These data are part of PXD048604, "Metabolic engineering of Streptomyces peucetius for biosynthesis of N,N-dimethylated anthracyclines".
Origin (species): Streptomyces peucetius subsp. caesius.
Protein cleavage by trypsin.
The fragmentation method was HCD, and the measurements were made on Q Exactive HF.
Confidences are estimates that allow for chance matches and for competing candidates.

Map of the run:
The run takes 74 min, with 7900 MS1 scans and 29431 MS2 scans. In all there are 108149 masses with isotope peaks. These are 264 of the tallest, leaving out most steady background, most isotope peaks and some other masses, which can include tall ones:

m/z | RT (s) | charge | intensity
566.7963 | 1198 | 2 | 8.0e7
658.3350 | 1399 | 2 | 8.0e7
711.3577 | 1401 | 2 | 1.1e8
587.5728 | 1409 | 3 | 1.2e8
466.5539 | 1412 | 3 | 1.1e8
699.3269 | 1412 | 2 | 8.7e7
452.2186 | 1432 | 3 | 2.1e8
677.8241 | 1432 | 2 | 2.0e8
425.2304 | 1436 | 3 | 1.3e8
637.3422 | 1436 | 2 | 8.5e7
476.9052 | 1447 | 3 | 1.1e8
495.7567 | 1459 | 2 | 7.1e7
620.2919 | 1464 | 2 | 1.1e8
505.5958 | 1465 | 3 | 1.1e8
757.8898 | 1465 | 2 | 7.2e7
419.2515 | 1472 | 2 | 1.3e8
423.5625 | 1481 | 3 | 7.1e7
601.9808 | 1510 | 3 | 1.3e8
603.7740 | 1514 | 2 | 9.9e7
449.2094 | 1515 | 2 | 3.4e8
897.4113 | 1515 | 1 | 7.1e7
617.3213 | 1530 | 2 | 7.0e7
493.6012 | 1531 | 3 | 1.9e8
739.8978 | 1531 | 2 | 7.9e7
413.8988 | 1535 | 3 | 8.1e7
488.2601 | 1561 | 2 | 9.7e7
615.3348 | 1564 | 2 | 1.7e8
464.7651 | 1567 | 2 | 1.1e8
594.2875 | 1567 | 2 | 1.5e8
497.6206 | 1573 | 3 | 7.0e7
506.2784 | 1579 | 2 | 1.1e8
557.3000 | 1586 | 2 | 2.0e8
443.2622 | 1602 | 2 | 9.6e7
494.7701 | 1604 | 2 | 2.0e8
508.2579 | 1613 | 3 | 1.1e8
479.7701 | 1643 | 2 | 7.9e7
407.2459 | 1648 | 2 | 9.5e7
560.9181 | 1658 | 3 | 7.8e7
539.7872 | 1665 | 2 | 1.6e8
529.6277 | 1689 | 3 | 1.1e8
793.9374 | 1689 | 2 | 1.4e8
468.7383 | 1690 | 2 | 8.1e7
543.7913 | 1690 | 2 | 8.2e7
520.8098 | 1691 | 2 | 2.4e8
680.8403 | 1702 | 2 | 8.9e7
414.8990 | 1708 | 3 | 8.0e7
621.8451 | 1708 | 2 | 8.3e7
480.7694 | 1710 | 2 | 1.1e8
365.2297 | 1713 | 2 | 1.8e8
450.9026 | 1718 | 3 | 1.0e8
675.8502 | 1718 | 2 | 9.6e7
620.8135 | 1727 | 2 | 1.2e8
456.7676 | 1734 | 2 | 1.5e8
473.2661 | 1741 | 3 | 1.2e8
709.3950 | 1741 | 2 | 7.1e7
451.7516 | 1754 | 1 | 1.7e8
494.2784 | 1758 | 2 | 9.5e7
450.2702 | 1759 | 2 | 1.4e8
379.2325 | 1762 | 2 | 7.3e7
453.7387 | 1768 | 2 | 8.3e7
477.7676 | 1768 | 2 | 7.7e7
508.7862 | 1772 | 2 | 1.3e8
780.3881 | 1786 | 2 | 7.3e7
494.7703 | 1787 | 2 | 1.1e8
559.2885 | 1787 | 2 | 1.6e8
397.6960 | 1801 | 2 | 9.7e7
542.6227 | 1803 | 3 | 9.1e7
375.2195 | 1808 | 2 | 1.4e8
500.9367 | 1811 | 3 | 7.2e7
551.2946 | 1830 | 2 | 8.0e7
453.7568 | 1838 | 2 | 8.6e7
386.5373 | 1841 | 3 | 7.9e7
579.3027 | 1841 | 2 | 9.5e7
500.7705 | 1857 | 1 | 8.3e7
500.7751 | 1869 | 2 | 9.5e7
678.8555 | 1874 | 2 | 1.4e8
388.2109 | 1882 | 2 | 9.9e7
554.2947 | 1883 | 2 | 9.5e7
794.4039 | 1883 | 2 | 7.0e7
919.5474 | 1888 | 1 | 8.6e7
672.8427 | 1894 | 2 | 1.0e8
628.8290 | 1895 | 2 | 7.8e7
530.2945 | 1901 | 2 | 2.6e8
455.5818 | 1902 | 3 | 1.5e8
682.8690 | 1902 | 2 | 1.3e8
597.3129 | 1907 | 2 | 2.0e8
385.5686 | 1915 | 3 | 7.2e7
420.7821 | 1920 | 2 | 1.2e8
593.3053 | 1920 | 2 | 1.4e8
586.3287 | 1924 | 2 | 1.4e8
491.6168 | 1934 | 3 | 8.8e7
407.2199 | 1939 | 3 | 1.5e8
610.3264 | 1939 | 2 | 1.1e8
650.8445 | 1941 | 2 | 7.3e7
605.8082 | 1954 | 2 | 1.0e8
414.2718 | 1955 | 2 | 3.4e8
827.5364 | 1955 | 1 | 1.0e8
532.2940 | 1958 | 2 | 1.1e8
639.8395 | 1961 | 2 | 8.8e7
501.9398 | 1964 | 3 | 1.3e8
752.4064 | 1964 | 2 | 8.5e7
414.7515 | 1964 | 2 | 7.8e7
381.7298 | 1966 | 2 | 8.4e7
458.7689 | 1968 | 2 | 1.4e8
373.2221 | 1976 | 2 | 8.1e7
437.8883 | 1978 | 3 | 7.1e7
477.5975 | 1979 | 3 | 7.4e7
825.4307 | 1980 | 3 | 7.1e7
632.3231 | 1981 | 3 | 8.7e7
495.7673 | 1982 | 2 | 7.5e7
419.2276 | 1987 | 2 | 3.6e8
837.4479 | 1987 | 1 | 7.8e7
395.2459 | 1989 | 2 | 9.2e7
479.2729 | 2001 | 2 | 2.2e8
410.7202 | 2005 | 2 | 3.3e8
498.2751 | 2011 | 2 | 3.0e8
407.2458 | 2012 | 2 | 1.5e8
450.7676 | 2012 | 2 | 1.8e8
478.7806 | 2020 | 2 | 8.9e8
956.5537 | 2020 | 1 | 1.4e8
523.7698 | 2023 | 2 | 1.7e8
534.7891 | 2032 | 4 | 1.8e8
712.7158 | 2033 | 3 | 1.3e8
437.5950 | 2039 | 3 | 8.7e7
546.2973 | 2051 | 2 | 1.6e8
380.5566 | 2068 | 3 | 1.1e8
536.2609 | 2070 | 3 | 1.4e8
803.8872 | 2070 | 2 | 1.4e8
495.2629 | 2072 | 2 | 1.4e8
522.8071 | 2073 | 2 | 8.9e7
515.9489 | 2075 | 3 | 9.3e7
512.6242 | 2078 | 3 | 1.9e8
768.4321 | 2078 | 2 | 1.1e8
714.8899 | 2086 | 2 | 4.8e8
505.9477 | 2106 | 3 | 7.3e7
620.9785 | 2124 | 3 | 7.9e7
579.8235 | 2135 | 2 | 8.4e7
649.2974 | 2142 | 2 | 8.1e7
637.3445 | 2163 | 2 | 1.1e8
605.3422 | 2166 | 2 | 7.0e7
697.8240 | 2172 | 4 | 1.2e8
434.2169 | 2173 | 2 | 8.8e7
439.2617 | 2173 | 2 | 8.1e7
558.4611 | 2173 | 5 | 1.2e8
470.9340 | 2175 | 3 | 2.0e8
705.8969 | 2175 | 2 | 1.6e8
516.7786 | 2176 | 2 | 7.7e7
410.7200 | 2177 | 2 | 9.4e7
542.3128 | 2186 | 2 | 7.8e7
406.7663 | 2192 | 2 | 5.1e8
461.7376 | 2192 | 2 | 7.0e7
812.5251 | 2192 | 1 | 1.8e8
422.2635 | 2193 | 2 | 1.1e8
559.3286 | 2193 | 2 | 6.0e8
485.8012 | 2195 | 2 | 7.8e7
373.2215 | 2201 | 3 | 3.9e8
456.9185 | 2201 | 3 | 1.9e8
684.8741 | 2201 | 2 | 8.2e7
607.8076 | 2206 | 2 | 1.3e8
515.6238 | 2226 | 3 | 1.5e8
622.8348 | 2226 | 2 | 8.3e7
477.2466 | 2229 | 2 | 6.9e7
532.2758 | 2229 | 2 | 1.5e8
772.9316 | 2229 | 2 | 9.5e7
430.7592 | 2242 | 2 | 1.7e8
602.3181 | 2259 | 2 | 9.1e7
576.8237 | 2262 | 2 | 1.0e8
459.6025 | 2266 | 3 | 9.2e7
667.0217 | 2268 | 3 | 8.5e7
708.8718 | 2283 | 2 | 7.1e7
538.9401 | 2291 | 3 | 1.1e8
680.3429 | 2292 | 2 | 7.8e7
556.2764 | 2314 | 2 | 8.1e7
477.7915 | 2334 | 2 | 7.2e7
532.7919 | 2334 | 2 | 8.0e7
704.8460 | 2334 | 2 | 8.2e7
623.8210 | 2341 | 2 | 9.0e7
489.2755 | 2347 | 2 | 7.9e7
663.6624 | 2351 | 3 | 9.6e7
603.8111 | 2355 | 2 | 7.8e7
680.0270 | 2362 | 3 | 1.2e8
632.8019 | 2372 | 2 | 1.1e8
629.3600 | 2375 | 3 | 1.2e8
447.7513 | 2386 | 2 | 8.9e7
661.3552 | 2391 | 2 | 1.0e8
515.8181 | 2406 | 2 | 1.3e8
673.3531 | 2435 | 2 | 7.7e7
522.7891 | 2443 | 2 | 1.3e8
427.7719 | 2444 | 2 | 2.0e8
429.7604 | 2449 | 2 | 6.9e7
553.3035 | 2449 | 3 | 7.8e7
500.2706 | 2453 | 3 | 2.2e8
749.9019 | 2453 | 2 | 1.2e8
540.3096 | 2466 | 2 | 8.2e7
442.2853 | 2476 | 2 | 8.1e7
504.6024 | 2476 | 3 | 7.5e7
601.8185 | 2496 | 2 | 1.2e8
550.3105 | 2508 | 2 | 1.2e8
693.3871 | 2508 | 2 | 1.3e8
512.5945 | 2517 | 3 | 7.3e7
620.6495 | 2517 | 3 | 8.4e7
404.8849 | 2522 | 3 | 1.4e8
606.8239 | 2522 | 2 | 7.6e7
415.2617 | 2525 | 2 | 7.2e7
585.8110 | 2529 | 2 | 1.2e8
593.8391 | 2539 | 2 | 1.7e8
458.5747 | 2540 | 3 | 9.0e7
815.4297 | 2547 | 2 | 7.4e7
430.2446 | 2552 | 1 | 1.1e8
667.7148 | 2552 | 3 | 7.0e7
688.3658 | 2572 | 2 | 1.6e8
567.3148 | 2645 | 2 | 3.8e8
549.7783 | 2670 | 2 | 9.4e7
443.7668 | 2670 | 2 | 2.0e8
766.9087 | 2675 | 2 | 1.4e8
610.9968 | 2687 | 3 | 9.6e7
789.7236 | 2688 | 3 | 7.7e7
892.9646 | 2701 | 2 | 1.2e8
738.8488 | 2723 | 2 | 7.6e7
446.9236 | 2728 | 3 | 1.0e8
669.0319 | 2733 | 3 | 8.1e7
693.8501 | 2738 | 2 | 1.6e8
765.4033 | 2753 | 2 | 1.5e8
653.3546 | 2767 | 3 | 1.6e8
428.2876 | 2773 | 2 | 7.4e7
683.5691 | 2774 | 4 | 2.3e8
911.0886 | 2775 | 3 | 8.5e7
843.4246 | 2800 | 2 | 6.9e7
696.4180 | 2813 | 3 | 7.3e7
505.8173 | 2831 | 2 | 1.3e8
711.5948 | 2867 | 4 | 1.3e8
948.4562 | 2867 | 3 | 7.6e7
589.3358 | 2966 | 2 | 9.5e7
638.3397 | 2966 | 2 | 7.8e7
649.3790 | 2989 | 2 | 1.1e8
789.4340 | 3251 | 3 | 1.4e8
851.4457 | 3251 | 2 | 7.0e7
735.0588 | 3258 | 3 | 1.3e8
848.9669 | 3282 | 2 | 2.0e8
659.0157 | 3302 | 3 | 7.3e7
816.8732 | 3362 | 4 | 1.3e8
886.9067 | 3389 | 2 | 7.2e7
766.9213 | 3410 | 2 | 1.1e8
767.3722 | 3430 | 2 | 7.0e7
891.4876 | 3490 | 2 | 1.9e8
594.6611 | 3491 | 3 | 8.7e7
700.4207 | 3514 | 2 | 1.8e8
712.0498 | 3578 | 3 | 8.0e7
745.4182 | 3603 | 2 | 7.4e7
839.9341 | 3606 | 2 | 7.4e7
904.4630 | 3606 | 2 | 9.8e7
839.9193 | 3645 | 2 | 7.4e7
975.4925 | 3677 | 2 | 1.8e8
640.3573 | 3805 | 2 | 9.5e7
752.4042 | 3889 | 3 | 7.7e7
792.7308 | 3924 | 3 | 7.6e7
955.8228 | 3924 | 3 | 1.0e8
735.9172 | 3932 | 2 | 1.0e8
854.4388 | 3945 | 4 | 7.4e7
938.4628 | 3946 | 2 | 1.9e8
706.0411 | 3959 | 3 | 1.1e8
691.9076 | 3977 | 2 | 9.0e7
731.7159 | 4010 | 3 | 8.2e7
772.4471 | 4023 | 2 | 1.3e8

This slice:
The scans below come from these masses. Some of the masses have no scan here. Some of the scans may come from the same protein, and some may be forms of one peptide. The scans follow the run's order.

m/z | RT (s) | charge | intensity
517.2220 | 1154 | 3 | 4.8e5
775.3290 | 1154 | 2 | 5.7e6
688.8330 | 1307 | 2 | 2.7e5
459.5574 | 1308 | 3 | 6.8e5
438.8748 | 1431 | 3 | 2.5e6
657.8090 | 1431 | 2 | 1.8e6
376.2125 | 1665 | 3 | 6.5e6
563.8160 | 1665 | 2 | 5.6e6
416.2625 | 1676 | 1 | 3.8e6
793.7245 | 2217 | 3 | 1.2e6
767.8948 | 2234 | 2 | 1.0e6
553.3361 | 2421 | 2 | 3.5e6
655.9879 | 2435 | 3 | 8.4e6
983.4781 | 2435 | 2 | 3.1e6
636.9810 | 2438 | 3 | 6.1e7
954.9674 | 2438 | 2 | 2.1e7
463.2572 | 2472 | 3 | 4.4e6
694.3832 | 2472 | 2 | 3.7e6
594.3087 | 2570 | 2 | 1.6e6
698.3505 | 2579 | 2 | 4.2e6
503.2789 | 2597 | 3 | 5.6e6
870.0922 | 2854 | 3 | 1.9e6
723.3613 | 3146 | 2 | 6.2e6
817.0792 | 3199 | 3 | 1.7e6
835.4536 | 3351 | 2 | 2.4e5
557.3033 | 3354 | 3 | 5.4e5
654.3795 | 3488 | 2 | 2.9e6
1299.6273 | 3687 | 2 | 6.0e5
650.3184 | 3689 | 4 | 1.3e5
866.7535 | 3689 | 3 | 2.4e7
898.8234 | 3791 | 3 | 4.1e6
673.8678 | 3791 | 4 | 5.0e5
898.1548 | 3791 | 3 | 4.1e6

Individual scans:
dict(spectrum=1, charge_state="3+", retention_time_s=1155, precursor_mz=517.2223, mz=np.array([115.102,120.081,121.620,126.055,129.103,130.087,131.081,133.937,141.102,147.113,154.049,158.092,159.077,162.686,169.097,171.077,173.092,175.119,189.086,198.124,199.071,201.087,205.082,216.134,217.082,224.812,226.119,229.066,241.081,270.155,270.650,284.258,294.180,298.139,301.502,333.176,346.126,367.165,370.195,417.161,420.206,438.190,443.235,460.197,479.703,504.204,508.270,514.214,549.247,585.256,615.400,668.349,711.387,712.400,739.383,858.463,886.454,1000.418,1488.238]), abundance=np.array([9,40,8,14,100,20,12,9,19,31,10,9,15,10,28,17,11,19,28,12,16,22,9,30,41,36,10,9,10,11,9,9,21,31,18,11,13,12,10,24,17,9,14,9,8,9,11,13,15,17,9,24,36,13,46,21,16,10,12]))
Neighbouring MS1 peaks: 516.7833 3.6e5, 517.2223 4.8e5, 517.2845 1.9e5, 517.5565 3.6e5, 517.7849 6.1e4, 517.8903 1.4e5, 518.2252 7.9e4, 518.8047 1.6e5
Ions assigned: 205.082 [y2], 333.176 [y3], 420.206 [y4], 549.247 [y5], 217.082 [b2], 346.126 [b3], 417.161 [b4], 514.214 [b5], 585.256 [b6], 199.071 [b2-H2O], 189.086 [a2]
Candidate peptides:
1) SEEAPAESAEESKDA 99%
Probably co-isolated: RGQTPQAFK, 2+, precursor 516.78. Ions: 147.113 [y1], 294.180 [y2], 443.235 [b4], 668.349 [b6], 739.383 [b7], 886.454 [b8]

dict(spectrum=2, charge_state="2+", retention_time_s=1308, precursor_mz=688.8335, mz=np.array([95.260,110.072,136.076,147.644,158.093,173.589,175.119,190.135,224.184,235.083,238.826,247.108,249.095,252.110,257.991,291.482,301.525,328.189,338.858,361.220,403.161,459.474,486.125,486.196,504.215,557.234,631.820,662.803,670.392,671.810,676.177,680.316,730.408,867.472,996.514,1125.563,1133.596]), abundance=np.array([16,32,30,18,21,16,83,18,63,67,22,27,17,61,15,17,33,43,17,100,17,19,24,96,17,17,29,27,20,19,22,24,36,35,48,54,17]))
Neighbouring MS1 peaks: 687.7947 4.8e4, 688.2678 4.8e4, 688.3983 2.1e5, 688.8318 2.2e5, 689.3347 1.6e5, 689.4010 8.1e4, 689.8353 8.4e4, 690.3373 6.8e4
Ions assigned: 175.119 [y1], 730.408 [y6], 867.472 [y7], 996.514 [y8], 1125.563 [y9], 631.820 [y10^2], 252.110 [b2], 158.093 [y1-NH3], 235.083 [b2-NH3], 680.316 [precursor-NH3^2], 110.072 [immonium H]
Candidate peptides:
1) NHEEHAEILER 99%

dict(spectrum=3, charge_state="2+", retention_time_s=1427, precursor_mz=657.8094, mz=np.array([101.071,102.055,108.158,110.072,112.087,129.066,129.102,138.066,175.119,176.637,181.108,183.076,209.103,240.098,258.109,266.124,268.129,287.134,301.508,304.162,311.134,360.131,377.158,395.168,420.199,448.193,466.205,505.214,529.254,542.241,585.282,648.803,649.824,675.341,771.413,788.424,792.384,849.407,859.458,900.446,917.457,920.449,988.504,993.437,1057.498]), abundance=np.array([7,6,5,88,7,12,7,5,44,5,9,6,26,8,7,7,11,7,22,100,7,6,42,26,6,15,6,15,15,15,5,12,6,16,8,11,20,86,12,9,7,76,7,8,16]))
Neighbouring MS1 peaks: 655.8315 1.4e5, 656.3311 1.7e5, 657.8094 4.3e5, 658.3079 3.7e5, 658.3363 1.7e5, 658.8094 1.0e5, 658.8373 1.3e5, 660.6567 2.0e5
Ions assigned: 175.119 [y1], 304.162 [y2], 792.384 [y6], 849.407 [y7], 920.449 [y8], 1057.498 [y9], 529.254 [y9^2], 258.109 [b2], 395.168 [b3], 466.205 [b4], 287.134 [y2-NH3], 240.098 [b2-H2O], 377.158 [b3-H2O], 448.193 [b4-H2O], 505.214 [b5-H2O], 993.437 [b9-H2O], 102.055 [a1], 648.803 [precursor-H2O^2], 129.066 [AG internal], 181.108 [HA-CO internal], 209.103 [HA internal], 266.124 [QH internal], 101.071 [immonium Q], 110.072 [immonium H], 112.087 [immonium R-NH3]
Candidate peptides:
1) EQHAGPYLDER 99%
Protein: DUF2252 domain-containing protein (OGH68_09000, A0ABY6I3P8)
Probably co-isolated: QAQEAIAEQATR, 2+, precursor 658.34. Ions: 675.341 [y6], 788.424 [y7], 859.458 [y8], 988.504 [y9]

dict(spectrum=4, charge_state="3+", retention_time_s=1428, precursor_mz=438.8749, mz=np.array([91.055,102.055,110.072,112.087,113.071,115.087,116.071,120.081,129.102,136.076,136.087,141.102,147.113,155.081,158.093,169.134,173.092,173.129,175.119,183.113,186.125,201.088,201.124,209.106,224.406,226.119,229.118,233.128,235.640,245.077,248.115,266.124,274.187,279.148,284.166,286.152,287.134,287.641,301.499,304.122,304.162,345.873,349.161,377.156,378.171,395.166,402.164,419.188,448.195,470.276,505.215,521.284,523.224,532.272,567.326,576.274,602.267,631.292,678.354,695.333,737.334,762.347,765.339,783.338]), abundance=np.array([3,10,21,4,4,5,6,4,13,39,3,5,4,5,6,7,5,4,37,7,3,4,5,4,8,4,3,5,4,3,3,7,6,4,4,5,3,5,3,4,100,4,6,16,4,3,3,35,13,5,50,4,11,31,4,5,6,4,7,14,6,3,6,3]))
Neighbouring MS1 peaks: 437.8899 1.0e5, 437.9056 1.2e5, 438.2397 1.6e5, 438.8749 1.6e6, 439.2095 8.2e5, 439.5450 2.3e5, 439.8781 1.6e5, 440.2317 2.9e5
Same neutral mass as scan 3, in a different charge state and at about the same time. Recurring here: that scan's b3, y1 and y2.
Ions assigned: 175.119 [y1], 304.162 [y2], 419.188 [y3], 532.272 [y4], 695.333 [y5], 395.166 [b3], 523.224 [b5], 783.338 [b7], 158.093 [y1-NH3], 286.152 [y2-H2O], 287.134 [y2-NH3], 402.164 [y3-NH3], 377.156 [b3-H2O], 448.195 [b4-H2O], 505.215 [b5-H2O], 602.267 [b6-H2O], 102.055 [a1], 155.081 [GP internal], 201.124 [LD-CO internal], 226.119 [AGP internal], 229.118 [LD internal], 245.077 [DE internal], 266.124 [QH internal], 110.072 [immonium H], 112.087 [immonium R-NH3], 136.076 [immonium Y]
Candidate peptides:
1) EQHAGPYLDER 99%
Protein: DUF2252 domain-containing protein (OGH68_09000, A0ABY6I3P8)

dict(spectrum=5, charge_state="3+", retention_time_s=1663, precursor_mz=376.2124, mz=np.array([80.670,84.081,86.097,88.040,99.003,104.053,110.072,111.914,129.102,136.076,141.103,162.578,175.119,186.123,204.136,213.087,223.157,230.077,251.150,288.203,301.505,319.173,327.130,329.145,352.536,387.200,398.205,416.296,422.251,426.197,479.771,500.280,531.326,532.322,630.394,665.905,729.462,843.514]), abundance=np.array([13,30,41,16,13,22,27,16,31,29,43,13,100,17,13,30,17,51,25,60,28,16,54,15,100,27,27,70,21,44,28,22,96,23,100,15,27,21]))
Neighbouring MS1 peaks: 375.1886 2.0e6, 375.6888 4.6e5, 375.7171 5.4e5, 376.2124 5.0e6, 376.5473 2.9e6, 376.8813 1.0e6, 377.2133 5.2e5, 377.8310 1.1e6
Ions assigned: 175.119 [y1], 288.203 [y2], 416.296 [y3], 531.326 [y4], 630.394 [y5], 729.462 [y6], 843.514 [y7], 422.251 [y7^2], 479.771 [y8^2], 352.536 [y9^3], 141.103 [a2], 213.087 [PD internal], 230.077 [DN internal], 327.130 [PDN internal], 329.145 [DNV internal], 426.197 [PDNV internal], 84.081 [immonium K-NH3], 86.097 [immonium L/I], 88.040 [immonium D]
Candidate peptides:
1) APDNVVDKIR 99%

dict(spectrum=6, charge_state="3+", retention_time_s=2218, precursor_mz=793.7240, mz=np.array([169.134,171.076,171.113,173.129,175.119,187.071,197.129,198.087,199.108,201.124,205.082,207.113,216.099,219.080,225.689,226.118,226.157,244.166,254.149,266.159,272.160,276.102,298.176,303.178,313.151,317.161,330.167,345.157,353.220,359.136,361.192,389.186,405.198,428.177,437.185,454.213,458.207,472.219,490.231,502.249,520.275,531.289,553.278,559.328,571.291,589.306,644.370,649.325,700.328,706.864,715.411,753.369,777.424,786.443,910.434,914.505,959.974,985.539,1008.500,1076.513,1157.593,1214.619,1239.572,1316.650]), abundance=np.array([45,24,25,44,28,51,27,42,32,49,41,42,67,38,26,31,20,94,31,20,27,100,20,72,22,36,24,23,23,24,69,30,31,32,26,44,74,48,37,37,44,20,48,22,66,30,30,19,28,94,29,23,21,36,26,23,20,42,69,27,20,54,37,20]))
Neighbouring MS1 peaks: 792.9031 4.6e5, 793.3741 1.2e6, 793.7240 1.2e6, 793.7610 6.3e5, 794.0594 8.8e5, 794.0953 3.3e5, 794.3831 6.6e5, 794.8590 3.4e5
Ions assigned: 244.166 [y2], 502.249 [y4], 1076.513 [y10], 1239.572 [y11], 910.434 [y16^2], 959.974 [y17^2], 1008.500 [y18^2], 216.099 [b3], 226.157 [y2-H2O], 198.087 [b3-H2O], 345.157 [b4-H2O]
Candidate peptides:
1) GASFPVTVDHKYGSTTIDEEPK picked at isotope +1 90%

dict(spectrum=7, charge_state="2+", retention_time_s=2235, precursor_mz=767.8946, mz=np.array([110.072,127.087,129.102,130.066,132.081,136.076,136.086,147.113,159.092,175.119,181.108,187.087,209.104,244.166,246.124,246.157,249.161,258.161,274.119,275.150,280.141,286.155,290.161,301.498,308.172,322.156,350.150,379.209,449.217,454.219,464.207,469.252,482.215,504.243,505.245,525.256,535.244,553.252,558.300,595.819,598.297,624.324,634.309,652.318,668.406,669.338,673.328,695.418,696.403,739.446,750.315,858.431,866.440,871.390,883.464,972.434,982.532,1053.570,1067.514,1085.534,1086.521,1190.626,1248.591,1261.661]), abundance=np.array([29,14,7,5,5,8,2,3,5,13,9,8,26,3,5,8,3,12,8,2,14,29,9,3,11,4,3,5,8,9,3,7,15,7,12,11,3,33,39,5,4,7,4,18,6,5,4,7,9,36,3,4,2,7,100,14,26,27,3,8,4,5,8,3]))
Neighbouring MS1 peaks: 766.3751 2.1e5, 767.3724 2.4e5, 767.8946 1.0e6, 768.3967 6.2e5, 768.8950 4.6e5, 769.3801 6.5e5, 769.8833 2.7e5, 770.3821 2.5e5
Ions assigned: 175.119 [y1], 558.300 [y6], 673.328 [y7], 883.464 [y9], 982.532 [y10], 1053.570 [y11], 1190.626 [y12], 595.819 [y12^2], 1261.661 [y13], 274.119 [b2], 482.215 [b4], 553.252 [b5], 652.318 [b6], 866.440 [y9-NH3], 464.207 [b4-H2O], 535.244 [b5-H2O], 634.309 [b6-H2O], 246.124 [a2], 454.219 [a4], 525.256 [a5], 624.324 [a6], 181.108 [AH-CO internal], 209.104 [AH internal], 280.141 [AHA internal], 308.172 [HAV internal], 379.209 [AHAV internal], 110.072 [immonium H], 159.092 [immonium W]
Candidate peptides:
1) SWAHAVPLDGGPATR 99%
Probably co-isolated: VWYLTGTDEHGQK, 2+, precursor 767.37. Ions: 147.113 [y1], 286.155 [b2], 449.217 [b3], 469.252 [y4], 598.297 [y5], 871.390 [y8], 972.434 [y9], 1248.591 [y11]

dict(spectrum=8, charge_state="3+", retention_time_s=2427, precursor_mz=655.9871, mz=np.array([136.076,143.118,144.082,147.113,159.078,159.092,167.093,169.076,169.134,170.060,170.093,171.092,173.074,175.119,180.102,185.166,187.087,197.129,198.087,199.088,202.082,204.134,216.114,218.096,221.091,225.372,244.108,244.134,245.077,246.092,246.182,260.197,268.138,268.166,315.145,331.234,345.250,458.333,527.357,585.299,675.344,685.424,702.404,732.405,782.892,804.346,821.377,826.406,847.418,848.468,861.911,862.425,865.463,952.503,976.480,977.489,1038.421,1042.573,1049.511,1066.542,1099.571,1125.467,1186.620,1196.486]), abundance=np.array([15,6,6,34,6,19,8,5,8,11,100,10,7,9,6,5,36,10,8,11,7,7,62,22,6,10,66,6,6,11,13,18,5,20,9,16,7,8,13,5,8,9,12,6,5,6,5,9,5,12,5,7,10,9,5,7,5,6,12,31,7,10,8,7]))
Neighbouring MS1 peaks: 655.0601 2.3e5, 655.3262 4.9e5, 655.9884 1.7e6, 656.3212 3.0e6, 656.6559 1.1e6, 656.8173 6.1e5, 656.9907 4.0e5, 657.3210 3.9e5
Ions assigned: 147.113 [y1], 260.197 [y2], 331.234 [y3], 527.357 [y5], 685.424 [y7], 1042.573 [y9], 1186.620 [y11], 675.344 [y12^2], 782.892 [y14^2], 826.406 [y15^2], 244.108 [b2], 315.145 [b3], 585.299 [y11-NH3^2], 216.114 [a2], 268.166 [APV internal], 136.076 [immonium Y], 159.092 [immonium W]
Candidate peptides:
1) GWASNTYSGH[Carbamidomethyl]YSAPVALK 70%

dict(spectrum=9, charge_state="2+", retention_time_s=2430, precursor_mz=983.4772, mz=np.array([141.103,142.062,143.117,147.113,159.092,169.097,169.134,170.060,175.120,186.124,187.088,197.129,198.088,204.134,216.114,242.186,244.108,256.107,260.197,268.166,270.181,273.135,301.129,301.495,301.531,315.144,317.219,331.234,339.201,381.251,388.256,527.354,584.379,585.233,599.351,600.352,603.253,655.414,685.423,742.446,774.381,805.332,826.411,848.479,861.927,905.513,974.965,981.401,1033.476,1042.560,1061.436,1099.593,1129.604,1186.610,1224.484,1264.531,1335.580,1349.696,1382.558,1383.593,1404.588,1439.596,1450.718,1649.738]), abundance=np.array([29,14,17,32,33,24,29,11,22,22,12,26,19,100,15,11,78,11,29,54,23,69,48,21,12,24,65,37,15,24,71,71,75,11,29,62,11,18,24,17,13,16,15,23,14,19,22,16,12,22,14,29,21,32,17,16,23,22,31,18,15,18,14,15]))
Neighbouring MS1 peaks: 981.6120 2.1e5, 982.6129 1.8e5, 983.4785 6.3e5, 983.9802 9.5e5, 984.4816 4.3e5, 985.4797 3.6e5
Ions assigned: no ion series assigned
Candidate peptides: not identified

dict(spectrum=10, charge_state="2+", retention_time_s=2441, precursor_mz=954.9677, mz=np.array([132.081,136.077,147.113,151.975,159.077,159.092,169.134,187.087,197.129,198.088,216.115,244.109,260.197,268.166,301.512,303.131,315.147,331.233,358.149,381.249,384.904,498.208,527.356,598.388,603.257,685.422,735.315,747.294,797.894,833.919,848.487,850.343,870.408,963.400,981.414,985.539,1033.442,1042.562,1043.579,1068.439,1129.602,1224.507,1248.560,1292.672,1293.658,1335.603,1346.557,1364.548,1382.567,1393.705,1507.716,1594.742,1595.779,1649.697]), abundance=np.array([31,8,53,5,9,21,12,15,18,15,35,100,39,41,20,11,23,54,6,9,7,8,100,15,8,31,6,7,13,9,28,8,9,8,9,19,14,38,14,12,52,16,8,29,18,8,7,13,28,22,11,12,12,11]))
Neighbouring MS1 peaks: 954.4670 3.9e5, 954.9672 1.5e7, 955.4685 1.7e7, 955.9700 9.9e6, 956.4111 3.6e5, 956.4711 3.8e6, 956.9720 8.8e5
Ions assigned: 147.113 [y1], 260.197 [y2], 331.233 [y3], 527.356 [y5], 598.388 [y6], 685.422 [y7], 848.487 [y8], 985.539 [y9], 1042.562 [y10], 1129.602 [y11], 1292.672 [y12], 1393.705 [y13], 797.894 [y15^2], 244.109 [b2], 315.147 [b3], 1224.507 [b11], 1382.567 [b13], 498.208 [b5-H2O], 850.343 [b8-NH3], 1364.548 [b13-H2O], 216.115 [a2], 159.077 [AS internal], 169.134 [PV-CO internal], 197.129 [PV internal], 268.166 [APV internal], 303.131 [SNT internal], 358.149 [GHY internal], 381.249 [PVAL internal], 136.077 [immonium Y], 159.092 [immonium W]
Candidate peptides:
1) GWASNTYSGHYSAPVALK 99%

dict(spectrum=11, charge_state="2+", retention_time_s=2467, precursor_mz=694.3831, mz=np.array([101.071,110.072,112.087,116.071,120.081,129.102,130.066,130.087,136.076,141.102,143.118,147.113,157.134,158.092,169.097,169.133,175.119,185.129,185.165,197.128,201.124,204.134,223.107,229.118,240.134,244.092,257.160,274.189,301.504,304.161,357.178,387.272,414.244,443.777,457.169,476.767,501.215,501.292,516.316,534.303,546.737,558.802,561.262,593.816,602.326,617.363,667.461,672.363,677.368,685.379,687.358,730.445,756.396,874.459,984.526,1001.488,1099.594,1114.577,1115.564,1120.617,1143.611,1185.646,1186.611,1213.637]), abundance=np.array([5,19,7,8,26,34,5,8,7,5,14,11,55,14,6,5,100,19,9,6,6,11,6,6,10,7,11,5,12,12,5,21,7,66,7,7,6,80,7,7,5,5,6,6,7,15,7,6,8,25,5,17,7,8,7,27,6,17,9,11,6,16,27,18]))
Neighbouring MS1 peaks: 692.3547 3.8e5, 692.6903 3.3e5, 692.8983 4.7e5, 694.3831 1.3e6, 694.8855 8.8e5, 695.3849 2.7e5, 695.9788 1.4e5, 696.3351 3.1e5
Ions assigned: 175.119 [y1], 274.189 [y2], 387.272 [y3], 516.316 [y4], 617.363 [y5], 730.445 [y6], 443.777 [y7^2], 501.292 [y8^2], 558.802 [y9^2], 602.326 [y10^2], 185.129 [b2], 1001.488 [b9], 1114.577 [b10], 1213.637 [b11], 158.092 [y1-NH3], 257.160 [y2-NH3], 1186.611 [y10-NH3], 593.816 [y10-NH3^2], 157.134 [a2], 1185.646 [a11], 685.379 [precursor-H2O^2], 201.124 [LS internal], 112.087 [immonium R-NH3]
Candidate peptides:
1) ALSDDRITELVR 99%
Protein: DUF2252 domain-containing protein (OGH68_09000, A0ABY6I3P8)

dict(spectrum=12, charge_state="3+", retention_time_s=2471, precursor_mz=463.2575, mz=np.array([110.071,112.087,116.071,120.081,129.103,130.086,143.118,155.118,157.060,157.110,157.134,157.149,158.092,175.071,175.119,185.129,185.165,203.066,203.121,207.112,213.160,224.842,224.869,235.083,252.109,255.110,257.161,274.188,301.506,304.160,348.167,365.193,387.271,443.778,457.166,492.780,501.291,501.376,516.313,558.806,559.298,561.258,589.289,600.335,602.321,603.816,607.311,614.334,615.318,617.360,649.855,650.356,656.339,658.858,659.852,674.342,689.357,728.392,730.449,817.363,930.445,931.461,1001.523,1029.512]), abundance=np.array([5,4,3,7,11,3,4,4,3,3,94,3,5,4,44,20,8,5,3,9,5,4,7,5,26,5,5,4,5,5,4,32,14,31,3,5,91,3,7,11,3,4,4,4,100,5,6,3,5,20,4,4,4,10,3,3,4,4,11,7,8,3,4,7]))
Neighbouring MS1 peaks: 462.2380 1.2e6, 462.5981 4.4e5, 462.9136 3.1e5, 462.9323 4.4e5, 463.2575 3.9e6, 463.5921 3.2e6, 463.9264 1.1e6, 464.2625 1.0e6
Same neutral mass as scan 11, at another charge and at about the same time. Recurring here: scan 11's y3, y4, y5, y6, y7^2, y8^2, y9^2 and y10^2.
Ions assigned: 175.119 [y1], 274.188 [y2], 387.271 [y3], 516.313 [y4], 617.360 [y5], 730.449 [y6], 443.778 [y7^2], 501.291 [y8^2], 558.806 [y9^2], 602.321 [y10^2], 658.858 [y11^2], 185.129 [b2], 157.110 [y1-H2O], 158.092 [y1-NH3], 257.161 [y2-NH3], 600.335 [y5-NH3], 492.780 [y8-NH3^2], 649.855 [y11-H2O^2], 650.356 [y11-NH3^2], 157.134 [a2], 175.071 [SD-CO internal], 185.165 [LV-CO internal], 203.066 [SD internal], 213.160 [LV internal], 112.087 [immonium R-NH3]
Candidate peptides:
1) ALSDDRITELVR 99%
Protein: DUF2252 domain-containing protein (OGH68_09000, A0ABY6I3P8)

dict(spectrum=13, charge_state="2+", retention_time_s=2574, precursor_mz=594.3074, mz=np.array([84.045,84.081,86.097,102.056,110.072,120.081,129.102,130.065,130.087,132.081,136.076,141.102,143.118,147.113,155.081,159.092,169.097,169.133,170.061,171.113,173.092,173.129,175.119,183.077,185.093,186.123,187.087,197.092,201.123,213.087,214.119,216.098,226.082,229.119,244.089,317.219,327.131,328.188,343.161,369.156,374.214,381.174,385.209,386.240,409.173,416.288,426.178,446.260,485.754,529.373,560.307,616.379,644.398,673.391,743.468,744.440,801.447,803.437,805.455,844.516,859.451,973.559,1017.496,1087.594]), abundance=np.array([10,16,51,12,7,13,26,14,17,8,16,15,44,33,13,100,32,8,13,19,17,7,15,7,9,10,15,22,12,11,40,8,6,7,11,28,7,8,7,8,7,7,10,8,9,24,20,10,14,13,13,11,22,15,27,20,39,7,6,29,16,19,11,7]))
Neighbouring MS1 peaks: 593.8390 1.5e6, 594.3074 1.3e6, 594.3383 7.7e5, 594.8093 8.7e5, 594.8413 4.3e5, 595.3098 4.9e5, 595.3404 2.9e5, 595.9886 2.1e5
Ions assigned: 147.113 [y1], 446.260 [y4], 560.307 [y5], 673.391 [y6], 801.447 [y8], 129.102 [y1-H2O], 130.087 [y1-NH3], 328.188 [y6-H2O^2], 485.754 [y9-NH3^2], 183.077 [b2-H2O], 369.156 [b3-H2O], 426.178 [b4-H2O], 102.056 [a1], 173.092 [a2], 84.045 [immonium E-H2O], 84.081 [immonium K-NH3], 86.097 [immonium L/I], 159.092 [immonium W]
Candidate peptides:
1) EAWGAINGLEK 99%
Probably co-isolated: VNETVDIVGIK, 2+, precursor 593.84. Ions: 214.119 [b2], 317.219 [y3], 343.161 [b3], 416.288 [y4], 529.373 [y5], 644.398 [y6], 743.468 [y7], 844.516 [y8], 973.559 [y9], 1087.594 [y10]

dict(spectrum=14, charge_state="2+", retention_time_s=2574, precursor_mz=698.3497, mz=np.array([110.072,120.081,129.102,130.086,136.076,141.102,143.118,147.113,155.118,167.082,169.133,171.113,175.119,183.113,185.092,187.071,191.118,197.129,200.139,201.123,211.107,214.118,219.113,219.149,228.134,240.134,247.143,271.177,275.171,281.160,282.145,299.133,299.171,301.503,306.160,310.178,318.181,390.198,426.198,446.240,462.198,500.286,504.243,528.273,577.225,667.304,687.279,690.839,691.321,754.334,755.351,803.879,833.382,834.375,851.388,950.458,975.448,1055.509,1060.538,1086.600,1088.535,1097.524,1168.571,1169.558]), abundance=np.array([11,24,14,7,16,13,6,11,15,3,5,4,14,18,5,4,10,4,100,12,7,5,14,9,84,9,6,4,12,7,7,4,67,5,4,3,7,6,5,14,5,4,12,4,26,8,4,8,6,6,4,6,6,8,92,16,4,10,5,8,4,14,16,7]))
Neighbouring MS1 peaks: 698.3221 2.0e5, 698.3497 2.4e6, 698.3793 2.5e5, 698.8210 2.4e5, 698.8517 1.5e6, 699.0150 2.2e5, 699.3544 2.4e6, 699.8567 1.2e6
Ions assigned: 147.113 [y1], 275.171 [y3], 390.198 [y4], 504.243 [y5], 667.304 [y6], 754.334 [y7], 851.388 [y8], 426.198 [y8^2], 950.458 [y9], 1097.524 [y10], 1168.571 [y11], 228.134 [b2], 299.171 [b3], 446.240 [b4], 129.102 [y1-H2O], 130.086 [y1-NH3], 201.123 [y2-NH3], 833.382 [y8-H2O], 211.107 [b2-NH3], 281.160 [b3-H2O], 282.145 [b3-NH3], 200.139 [a2], 271.177 [a3], 167.082 [PS-H2O internal], 169.133 [VP-CO internal], 185.092 [PS internal], 191.118 [AF-CO internal], 197.129 [VP internal], 219.113 [AF internal], 219.149 [FV-CO internal], 247.143 [FV internal], 318.181 [AFV internal], 462.198 [PSYN internal], 577.225 [PSYND internal], 120.081 [immonium F], 136.076 [immonium Y]
Candidate peptides:
1) NIAFVPSYNDGAK 99%
Protein: Secreted protein (OGH68_27665, A0ABY6ICZ8)

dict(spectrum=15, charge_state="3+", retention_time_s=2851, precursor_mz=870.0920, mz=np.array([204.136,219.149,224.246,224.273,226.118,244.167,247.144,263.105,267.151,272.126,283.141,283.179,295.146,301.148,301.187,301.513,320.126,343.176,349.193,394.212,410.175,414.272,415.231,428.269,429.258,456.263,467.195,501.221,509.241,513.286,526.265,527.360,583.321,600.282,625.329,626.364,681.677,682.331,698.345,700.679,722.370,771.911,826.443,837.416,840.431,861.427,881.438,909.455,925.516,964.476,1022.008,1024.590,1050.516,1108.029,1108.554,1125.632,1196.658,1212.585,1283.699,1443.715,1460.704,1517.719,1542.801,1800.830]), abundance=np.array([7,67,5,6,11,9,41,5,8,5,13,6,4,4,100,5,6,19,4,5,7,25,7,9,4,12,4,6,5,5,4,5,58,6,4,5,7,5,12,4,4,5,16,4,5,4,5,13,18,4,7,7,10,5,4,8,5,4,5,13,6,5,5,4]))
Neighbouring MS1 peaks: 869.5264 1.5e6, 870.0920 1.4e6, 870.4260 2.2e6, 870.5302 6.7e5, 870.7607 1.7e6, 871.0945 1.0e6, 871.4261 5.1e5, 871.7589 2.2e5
Ions assigned: 204.136 [y2], 301.187 [y3], 415.231 [y4], 583.321 [y6], 698.345 [y7], 826.443 [y8], 925.516 [y9], 1024.590 [y10], 1125.632 [y11], 1196.658 [y12], 1283.699 [y13], 1443.715 [y14], 722.370 [y14^2], 1542.801 [y15], 771.911 [y15^2], 837.416 [y16^2], 909.455 [y18^2], 1022.008 [y20^2], 1050.516 [y21^2], 1108.029 [y22^2], 247.144 [b2], 394.212 [b3], 509.241 [b4], 283.179 [y3-H2O], 964.476 [y19-H2O^2], 219.149 [a2], 226.118 [PQ internal], 263.105 [FD internal], 267.151 [FF-CO internal], 283.141 [GPQ internal], 295.146 [FF internal], 320.126 [FDG internal], 410.175 [FFD internal], 467.195 [FFDG internal], 600.282 [PQGSMV internal]
Candidate peptides:
1) VFFDGPQGSMVC[Carbamidomethyl]SATVVKDPANPGK 99%
Protein: Secreted protein (OGH68_27665, A0ABY6ICZ8)

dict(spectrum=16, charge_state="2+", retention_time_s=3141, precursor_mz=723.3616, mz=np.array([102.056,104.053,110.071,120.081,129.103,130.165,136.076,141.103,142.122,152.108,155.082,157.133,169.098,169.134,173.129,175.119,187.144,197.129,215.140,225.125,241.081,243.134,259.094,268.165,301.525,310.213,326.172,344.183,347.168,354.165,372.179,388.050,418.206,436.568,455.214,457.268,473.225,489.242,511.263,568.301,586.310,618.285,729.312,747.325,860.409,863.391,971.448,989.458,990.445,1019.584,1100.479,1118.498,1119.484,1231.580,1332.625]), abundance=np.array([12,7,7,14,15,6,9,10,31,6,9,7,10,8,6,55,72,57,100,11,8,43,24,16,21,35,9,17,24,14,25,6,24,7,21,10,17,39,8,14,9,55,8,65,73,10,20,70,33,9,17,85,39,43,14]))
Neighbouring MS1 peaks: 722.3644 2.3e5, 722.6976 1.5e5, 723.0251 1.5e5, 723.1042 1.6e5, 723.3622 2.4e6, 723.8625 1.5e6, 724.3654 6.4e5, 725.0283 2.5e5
Ions assigned: 175.119 [y1], 347.168 [y3], 418.206 [y4], 489.242 [y5], 618.285 [y6], 747.325 [y7], 860.409 [y8], 989.458 [y9], 1118.498 [y10], 1231.580 [y11], 1332.625 [y12], 215.140 [b2], 457.268 [b4], 586.310 [b5], 729.312 [y7-H2O], 971.448 [y9-H2O], 1100.479 [y10-H2O], 197.129 [b2-H2O], 310.213 [b3-H2O], 568.301 [b5-H2O], 187.144 [a2], 225.125 [IE-H2O internal], 241.081 [EE-H2O internal], 243.134 [IE internal], 259.094 [EE internal], 326.172 [TIE-H2O internal], 344.183 [TIE internal], 354.165 [IEE-H2O internal], 372.179 [IEE internal], 473.225 [TIEE internal], 102.056 [immonium E]
Candidate peptides:
1) ITIEELEEAAGDR 99%

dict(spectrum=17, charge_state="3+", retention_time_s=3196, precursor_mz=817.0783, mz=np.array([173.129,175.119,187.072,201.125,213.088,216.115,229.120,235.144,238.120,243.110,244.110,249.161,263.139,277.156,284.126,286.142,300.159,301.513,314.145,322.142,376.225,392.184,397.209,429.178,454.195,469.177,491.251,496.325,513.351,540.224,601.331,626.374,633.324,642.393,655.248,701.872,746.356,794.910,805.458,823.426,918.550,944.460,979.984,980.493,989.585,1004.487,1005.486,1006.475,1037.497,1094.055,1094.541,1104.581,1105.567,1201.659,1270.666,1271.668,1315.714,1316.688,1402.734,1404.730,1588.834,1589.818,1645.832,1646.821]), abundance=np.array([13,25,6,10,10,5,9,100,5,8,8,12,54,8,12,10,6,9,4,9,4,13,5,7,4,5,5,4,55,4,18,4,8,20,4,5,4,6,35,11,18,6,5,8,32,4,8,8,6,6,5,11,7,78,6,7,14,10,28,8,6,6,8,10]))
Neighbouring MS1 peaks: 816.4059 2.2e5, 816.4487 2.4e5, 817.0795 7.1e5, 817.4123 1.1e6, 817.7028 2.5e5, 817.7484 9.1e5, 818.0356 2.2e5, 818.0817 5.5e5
Ions assigned: 175.119 [y1], 513.351 [y4], 642.393 [y5], 805.458 [y6], 918.550 [y7], 989.585 [y8], 1201.659 [y10], 601.331 [y10^2], 1315.714 [y11], 1402.734 [y12], 701.872 [y12^2], 1588.834 [y13], 794.910 [y13^2], 1645.832 [y14], 823.426 [y14^2], 944.460 [y17^2], 979.984 [y18^2], 1037.497 [y19^2], 1094.055 [y20^2], 263.139 [b2], 376.225 [b3], 491.251 [b4], 496.325 [y4-NH3], 235.144 [a2], 187.072 [DA internal], 201.125 [LD-CO internal], 213.088 [PD internal], 216.115 [GW-CO internal], 229.120 [LD internal], 243.110 [AGN internal], 244.110 [GW internal], 249.161 [YL-CO internal], 277.156 [YL internal], 284.126 [PDA internal], 314.145 [AGNA internal], 392.184 [YLD internal], 397.209 [PDAL internal], 980.493 [y18^2 M+1]
Candidate peptides:
1) VYLDAGNAGWSNPDALYEPLKR 99%

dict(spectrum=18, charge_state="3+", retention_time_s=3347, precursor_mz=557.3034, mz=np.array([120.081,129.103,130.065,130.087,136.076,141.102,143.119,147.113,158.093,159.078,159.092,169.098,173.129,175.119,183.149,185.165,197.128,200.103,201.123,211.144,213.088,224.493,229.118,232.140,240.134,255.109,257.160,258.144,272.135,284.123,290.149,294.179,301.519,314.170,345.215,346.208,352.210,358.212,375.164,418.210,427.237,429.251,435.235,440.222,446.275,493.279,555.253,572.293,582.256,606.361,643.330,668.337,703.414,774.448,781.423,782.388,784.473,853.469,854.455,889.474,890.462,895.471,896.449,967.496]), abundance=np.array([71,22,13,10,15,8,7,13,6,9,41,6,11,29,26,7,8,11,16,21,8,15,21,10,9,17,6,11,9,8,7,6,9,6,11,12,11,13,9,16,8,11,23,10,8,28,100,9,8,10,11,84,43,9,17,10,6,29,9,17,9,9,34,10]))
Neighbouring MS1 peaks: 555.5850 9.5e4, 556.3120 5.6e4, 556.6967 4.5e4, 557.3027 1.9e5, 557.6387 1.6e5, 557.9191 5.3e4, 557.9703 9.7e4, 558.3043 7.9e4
Ions assigned: 147.113 [y1], 346.208 [y3], 493.279 [y4], 606.361 [y5], 703.414 [y6], 352.210 [y6^2], 774.448 [y7], 889.474 [y8], 272.135 [b2], 440.222 [b4], 555.253 [b5], 668.337 [b6], 781.423 [b7], 896.449 [b8], 967.496 [b9], 129.103 [y1-H2O], 130.087 [y1-NH3], 257.160 [y2-H2O], 258.144 [y2-NH3], 255.109 [b2-NH3], 141.102 [PA-CO internal], 169.098 [PA internal], 183.149 [PL-CO internal], 200.103 [AQ internal], 201.123 [DL-CO internal], 211.144 [PL internal], 229.118 [DL internal], 284.123 [PAD internal], 358.212 [PLF internal], 429.251 [APLF internal], 120.081 [immonium F]
Candidate peptides:
1) DRPADLLDAPLFAQK 99%

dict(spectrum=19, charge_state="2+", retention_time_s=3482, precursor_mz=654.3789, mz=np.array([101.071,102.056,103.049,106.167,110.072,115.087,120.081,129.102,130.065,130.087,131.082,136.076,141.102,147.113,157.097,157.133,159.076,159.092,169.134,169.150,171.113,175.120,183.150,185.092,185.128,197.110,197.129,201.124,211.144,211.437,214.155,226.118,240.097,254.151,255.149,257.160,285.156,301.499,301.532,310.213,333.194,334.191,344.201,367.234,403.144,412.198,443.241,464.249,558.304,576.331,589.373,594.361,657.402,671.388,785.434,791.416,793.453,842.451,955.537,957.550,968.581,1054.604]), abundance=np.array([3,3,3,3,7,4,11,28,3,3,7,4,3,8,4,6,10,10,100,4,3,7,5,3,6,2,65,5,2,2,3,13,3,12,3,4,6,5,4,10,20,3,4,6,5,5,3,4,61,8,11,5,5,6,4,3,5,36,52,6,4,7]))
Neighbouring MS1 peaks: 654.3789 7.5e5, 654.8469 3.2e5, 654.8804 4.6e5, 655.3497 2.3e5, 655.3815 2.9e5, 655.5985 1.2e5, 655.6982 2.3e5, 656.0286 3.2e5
Ions assigned: 147.113 [y1], 333.194 [y2], 558.304 [y4], 671.388 [y5], 785.434 [y6], 842.451 [y7], 955.537 [y8], 1054.604 [y9], 576.331 [y10^2], 157.097 [b2], 254.151 [b3], 130.087 [y1-NH3], 443.241 [y3-H2O], 957.550 [b10-H2O], 129.102 [a2], 169.134 [VP-CO internal], 171.113 [LG internal], 183.150 [LP-CO internal], 197.129 [VP internal], 211.144 [LP internal], 226.118 [PQ internal], 285.156 [LGN internal], 310.213 [PVL internal], 367.234 [PVLG internal], 412.198 [PQW internal], 594.361 [PVLGNL internal], 101.071 [immonium Q], 159.092 [immonium W]
Candidate peptides:
1) GVPVLGNLPQWK 99%

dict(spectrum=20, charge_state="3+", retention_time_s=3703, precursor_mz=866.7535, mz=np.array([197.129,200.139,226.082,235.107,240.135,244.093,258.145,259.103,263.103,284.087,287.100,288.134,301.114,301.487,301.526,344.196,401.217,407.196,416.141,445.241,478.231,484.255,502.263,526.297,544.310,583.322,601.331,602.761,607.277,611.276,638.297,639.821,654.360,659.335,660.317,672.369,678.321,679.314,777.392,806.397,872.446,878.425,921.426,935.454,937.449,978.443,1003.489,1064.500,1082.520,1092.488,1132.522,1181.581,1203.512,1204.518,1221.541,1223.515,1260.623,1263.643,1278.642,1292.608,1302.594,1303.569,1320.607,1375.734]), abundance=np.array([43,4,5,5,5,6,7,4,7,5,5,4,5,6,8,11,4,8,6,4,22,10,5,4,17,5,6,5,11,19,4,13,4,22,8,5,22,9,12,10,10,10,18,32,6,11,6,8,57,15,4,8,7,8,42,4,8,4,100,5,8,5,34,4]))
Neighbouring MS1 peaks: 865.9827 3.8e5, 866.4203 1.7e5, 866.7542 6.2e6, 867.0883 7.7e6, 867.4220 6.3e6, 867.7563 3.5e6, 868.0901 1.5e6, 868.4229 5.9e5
Ions assigned: 407.196 [y3], 478.231 [y4], 607.277 [y5], 678.321 [y6], 777.392 [y7], 878.425 [y8], 935.454 [y9], 1082.520 [y10], 1181.581 [y11], 1278.642 [y12], 639.821 [y12^2], 200.139 [b2], 445.241 [b5], 544.310 [b6], 659.335 [b7], 806.397 [b8], 921.426 [b9], 978.443 [b10], 1092.488 [b11], 1221.541 [b12], 611.276 [b12^2], 1320.607 [b13], 258.145 [y2-H2O], 1064.500 [y10-H2O], 1260.623 [y12-H2O], 240.135 [b3-NH3], 526.297 [b6-H2O], 1203.512 [b12-H2O], 1204.518 [b12-NH3], 602.761 [b12-NH3^2], 1302.594 [b13-H2O], 1303.569 [b13-NH3], 1292.608 [a13], 197.129 [VP internal], 226.082 [NE-H2O internal], 235.107 [DF-CO internal], 244.093 [NE internal], 263.103 [DF internal], 287.100 [DGN internal], 301.114 [GNE internal], 344.196 [PVF internal], 401.217 [PVFG internal], 416.141 [DGNE internal], 502.263 [PVFGT internal], 601.331 [PVFGTV internal]
Candidate peptides:
1) KAGTSVDFDGNEVPVFGTVAEAMEK 99%

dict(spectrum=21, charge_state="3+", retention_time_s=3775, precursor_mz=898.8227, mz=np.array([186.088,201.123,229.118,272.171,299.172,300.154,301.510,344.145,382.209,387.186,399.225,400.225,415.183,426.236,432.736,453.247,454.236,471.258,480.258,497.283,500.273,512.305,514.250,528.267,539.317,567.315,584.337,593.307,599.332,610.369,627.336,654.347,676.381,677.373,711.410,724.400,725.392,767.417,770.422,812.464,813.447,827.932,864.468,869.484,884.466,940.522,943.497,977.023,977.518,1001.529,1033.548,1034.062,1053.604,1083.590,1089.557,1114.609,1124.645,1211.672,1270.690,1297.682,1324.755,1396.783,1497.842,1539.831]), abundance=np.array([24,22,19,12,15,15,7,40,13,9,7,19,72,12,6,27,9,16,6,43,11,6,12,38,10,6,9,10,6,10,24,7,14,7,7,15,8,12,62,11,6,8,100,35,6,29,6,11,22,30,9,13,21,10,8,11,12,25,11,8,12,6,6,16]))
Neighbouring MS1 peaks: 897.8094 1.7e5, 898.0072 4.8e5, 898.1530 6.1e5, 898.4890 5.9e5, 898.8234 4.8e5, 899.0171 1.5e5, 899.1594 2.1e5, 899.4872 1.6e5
Ions assigned: 400.225 [y4], 471.258 [y5], 599.332 [y6], 767.417 [y8], 864.468 [y9], 432.736 [y9^2], 1001.529 [y10], 1114.609 [y11], 1270.690 [y13], 1539.831 [y16], 770.422 [y16^2], 827.932 [y17^2], 884.466 [y18^2], 977.023 [y20^2], 1033.548 [y21^2], 229.118 [b2], 344.145 [b3], 415.183 [b4], 528.267 [b5], 627.336 [b6], 454.236 [y5-NH3], 677.373 [y14-H2O^2], 201.123 [a2], 387.186 [a4], 500.273 [a5], 186.088 [GQ internal], 299.172 [IGQ internal], 300.154 [LDA internal], 399.225 [DAIV internal], 426.236 [PATGV internal], 539.317 [PATGVI internal], 977.518 [y20^2 M+1]
Candidate peptides:
1) DLDAIVIGQLDPATGVIHPPAQAPAGR picked at isotope +2 95%
2) DLDAIVIGQ[Deamidated]LDPATGVIHPPAQAPAGR picked at isotope +1 5%
Deamidation and a 13C precursor both add about 1 Da.

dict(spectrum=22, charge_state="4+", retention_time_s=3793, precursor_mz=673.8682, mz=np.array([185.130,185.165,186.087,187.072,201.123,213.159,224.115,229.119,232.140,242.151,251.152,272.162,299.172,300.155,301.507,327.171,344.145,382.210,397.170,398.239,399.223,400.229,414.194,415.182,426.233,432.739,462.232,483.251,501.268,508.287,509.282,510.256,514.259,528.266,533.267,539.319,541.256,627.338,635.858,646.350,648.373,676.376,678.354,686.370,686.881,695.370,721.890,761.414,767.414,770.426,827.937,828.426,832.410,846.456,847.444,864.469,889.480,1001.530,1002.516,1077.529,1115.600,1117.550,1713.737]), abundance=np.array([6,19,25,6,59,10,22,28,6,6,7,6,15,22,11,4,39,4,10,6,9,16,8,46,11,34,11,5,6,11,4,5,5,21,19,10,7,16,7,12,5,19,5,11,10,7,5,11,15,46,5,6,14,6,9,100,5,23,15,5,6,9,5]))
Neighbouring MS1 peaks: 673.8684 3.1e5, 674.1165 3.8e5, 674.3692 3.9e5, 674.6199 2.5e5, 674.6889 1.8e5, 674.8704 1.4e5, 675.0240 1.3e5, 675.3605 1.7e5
Ions assigned: 232.140 [y2], 400.229 [y4], 767.414 [y8], 864.469 [y9], 432.739 [y9^2], 1001.530 [y10], 501.268 [y10^2], 635.858 [y13^2], 686.370 [y14^2], 721.890 [y15^2], 770.426 [y16^2], 827.937 [y17^2], 229.119 [b2], 344.145 [b3], 415.182 [b4], 528.266 [b5], 627.338 [b6], 327.171 [y7-NH3^2], 847.444 [y9-NH3], 761.414 [y16-H2O^2], 397.170 [b4-H2O], 510.256 [b5-H2O], 201.123 [a2], 185.130 [AI internal], 185.165 [IV-CO internal], 186.087 [GQ internal], 187.072 [DA internal], 213.159 [IV internal], 242.151 [QL internal], 251.152 [IH internal], 299.172 [IGQ internal], 300.155 [LDA internal], 398.239 [VIGQ internal], 399.223 [DAIV internal], 426.233 [PATGV internal], 539.319 [PATGVI internal]
Candidate peptides:
1) DLDAIVIGQLDPATGVIHPPAQAPAGR 99%
Probably co-isolated: VVDPLGNPIDGLGEIATEGR, 3+, precursor 674.69. Ions: 462.232 [y4], 533.267 [y5], 646.350 [y6], 695.370 [b7], 1002.516 [y10], 1117.550 [y11]

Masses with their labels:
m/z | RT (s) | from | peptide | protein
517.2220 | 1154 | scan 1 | SEEAPAESAEESKDA | -
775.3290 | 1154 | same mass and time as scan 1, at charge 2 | SEEAPAESAEESKDA | -
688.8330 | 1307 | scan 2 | NHEEHAEILER | -
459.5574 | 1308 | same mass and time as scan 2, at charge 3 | NHEEHAEILER | -
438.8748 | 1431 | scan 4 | EQHAGPYLDER | DUF2252 domain-containing protein (A0ABY6I3P8)
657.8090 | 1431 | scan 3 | EQHAGPYLDER | DUF2252 domain-containing protein (A0ABY6I3P8)
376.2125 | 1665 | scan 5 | APDNVVDKIR | -
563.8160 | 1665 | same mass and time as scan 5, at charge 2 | APDNVVDKIR | -
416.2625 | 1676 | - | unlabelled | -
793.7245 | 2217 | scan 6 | GASFPVTVDHKYGSTTIDEEPK picked at isotope +1 | -
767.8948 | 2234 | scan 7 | SWAHAVPLDGGPATR | -
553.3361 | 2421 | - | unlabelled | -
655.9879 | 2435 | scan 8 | GWASNTYSGH[Carbamidomethyl]YSAPVALK (uncertain) | -
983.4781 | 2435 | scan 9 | unlabelled | -
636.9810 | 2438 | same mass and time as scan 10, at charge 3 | GWASNTYSGHYSAPVALK | -
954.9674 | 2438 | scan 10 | GWASNTYSGHYSAPVALK | -
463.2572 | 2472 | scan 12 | ALSDDRITELVR | DUF2252 domain-containing protein (A0ABY6I3P8)
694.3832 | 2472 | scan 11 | ALSDDRITELVR | DUF2252 domain-containing protein (A0ABY6I3P8)
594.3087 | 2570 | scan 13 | EAWGAINGLEK | -
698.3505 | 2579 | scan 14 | NIAFVPSYNDGAK | Secreted protein (A0ABY6ICZ8)
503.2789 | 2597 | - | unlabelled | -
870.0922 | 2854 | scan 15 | VFFDGPQGSMVC[Carbamidomethyl]SATVVKDPANPGK | Secreted protein (A0ABY6ICZ8)
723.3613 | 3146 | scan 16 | ITIEELEEAAGDR | -
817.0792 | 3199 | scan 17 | VYLDAGNAGWSNPDALYEPLKR | -
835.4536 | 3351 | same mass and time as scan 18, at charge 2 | DRPADLLDAPLFAQK | -
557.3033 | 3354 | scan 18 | DRPADLLDAPLFAQK | -
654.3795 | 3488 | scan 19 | GVPVLGNLPQWK | -
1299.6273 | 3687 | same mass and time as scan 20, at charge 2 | KAGTSVDFDGNEVPVFGTVAEAMEK | -
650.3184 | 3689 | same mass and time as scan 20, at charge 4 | KAGTSVDFDGNEVPVFGTVAEAMEK | -
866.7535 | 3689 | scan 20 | KAGTSVDFDGNEVPVFGTVAEAMEK | -
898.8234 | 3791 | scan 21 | DLDAIVIGQLDPATGVIHPPAQAPAGR picked at isotope +2 | -
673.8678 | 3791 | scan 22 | DLDAIVIGQLDPATGVIHPPAQAPAGR | -
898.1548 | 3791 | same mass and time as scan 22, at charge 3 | DLDAIVIGQLDPATGVIHPPAQAPAGR | -

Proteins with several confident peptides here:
- Scans 3, 4, 11 and 12: 2 peptides of DUF2252 domain-containing protein (OGH68_09000, A0ABY6I3P8). These scans cover residues 63-73 and 132-143 of its 441 residues.
- Scans 14 and 15: 2 peptides of Secreted protein (OGH68_27665, A0ABY6ICZ8). These scans cover residues 149-173 and 195-207 of its 391 residues.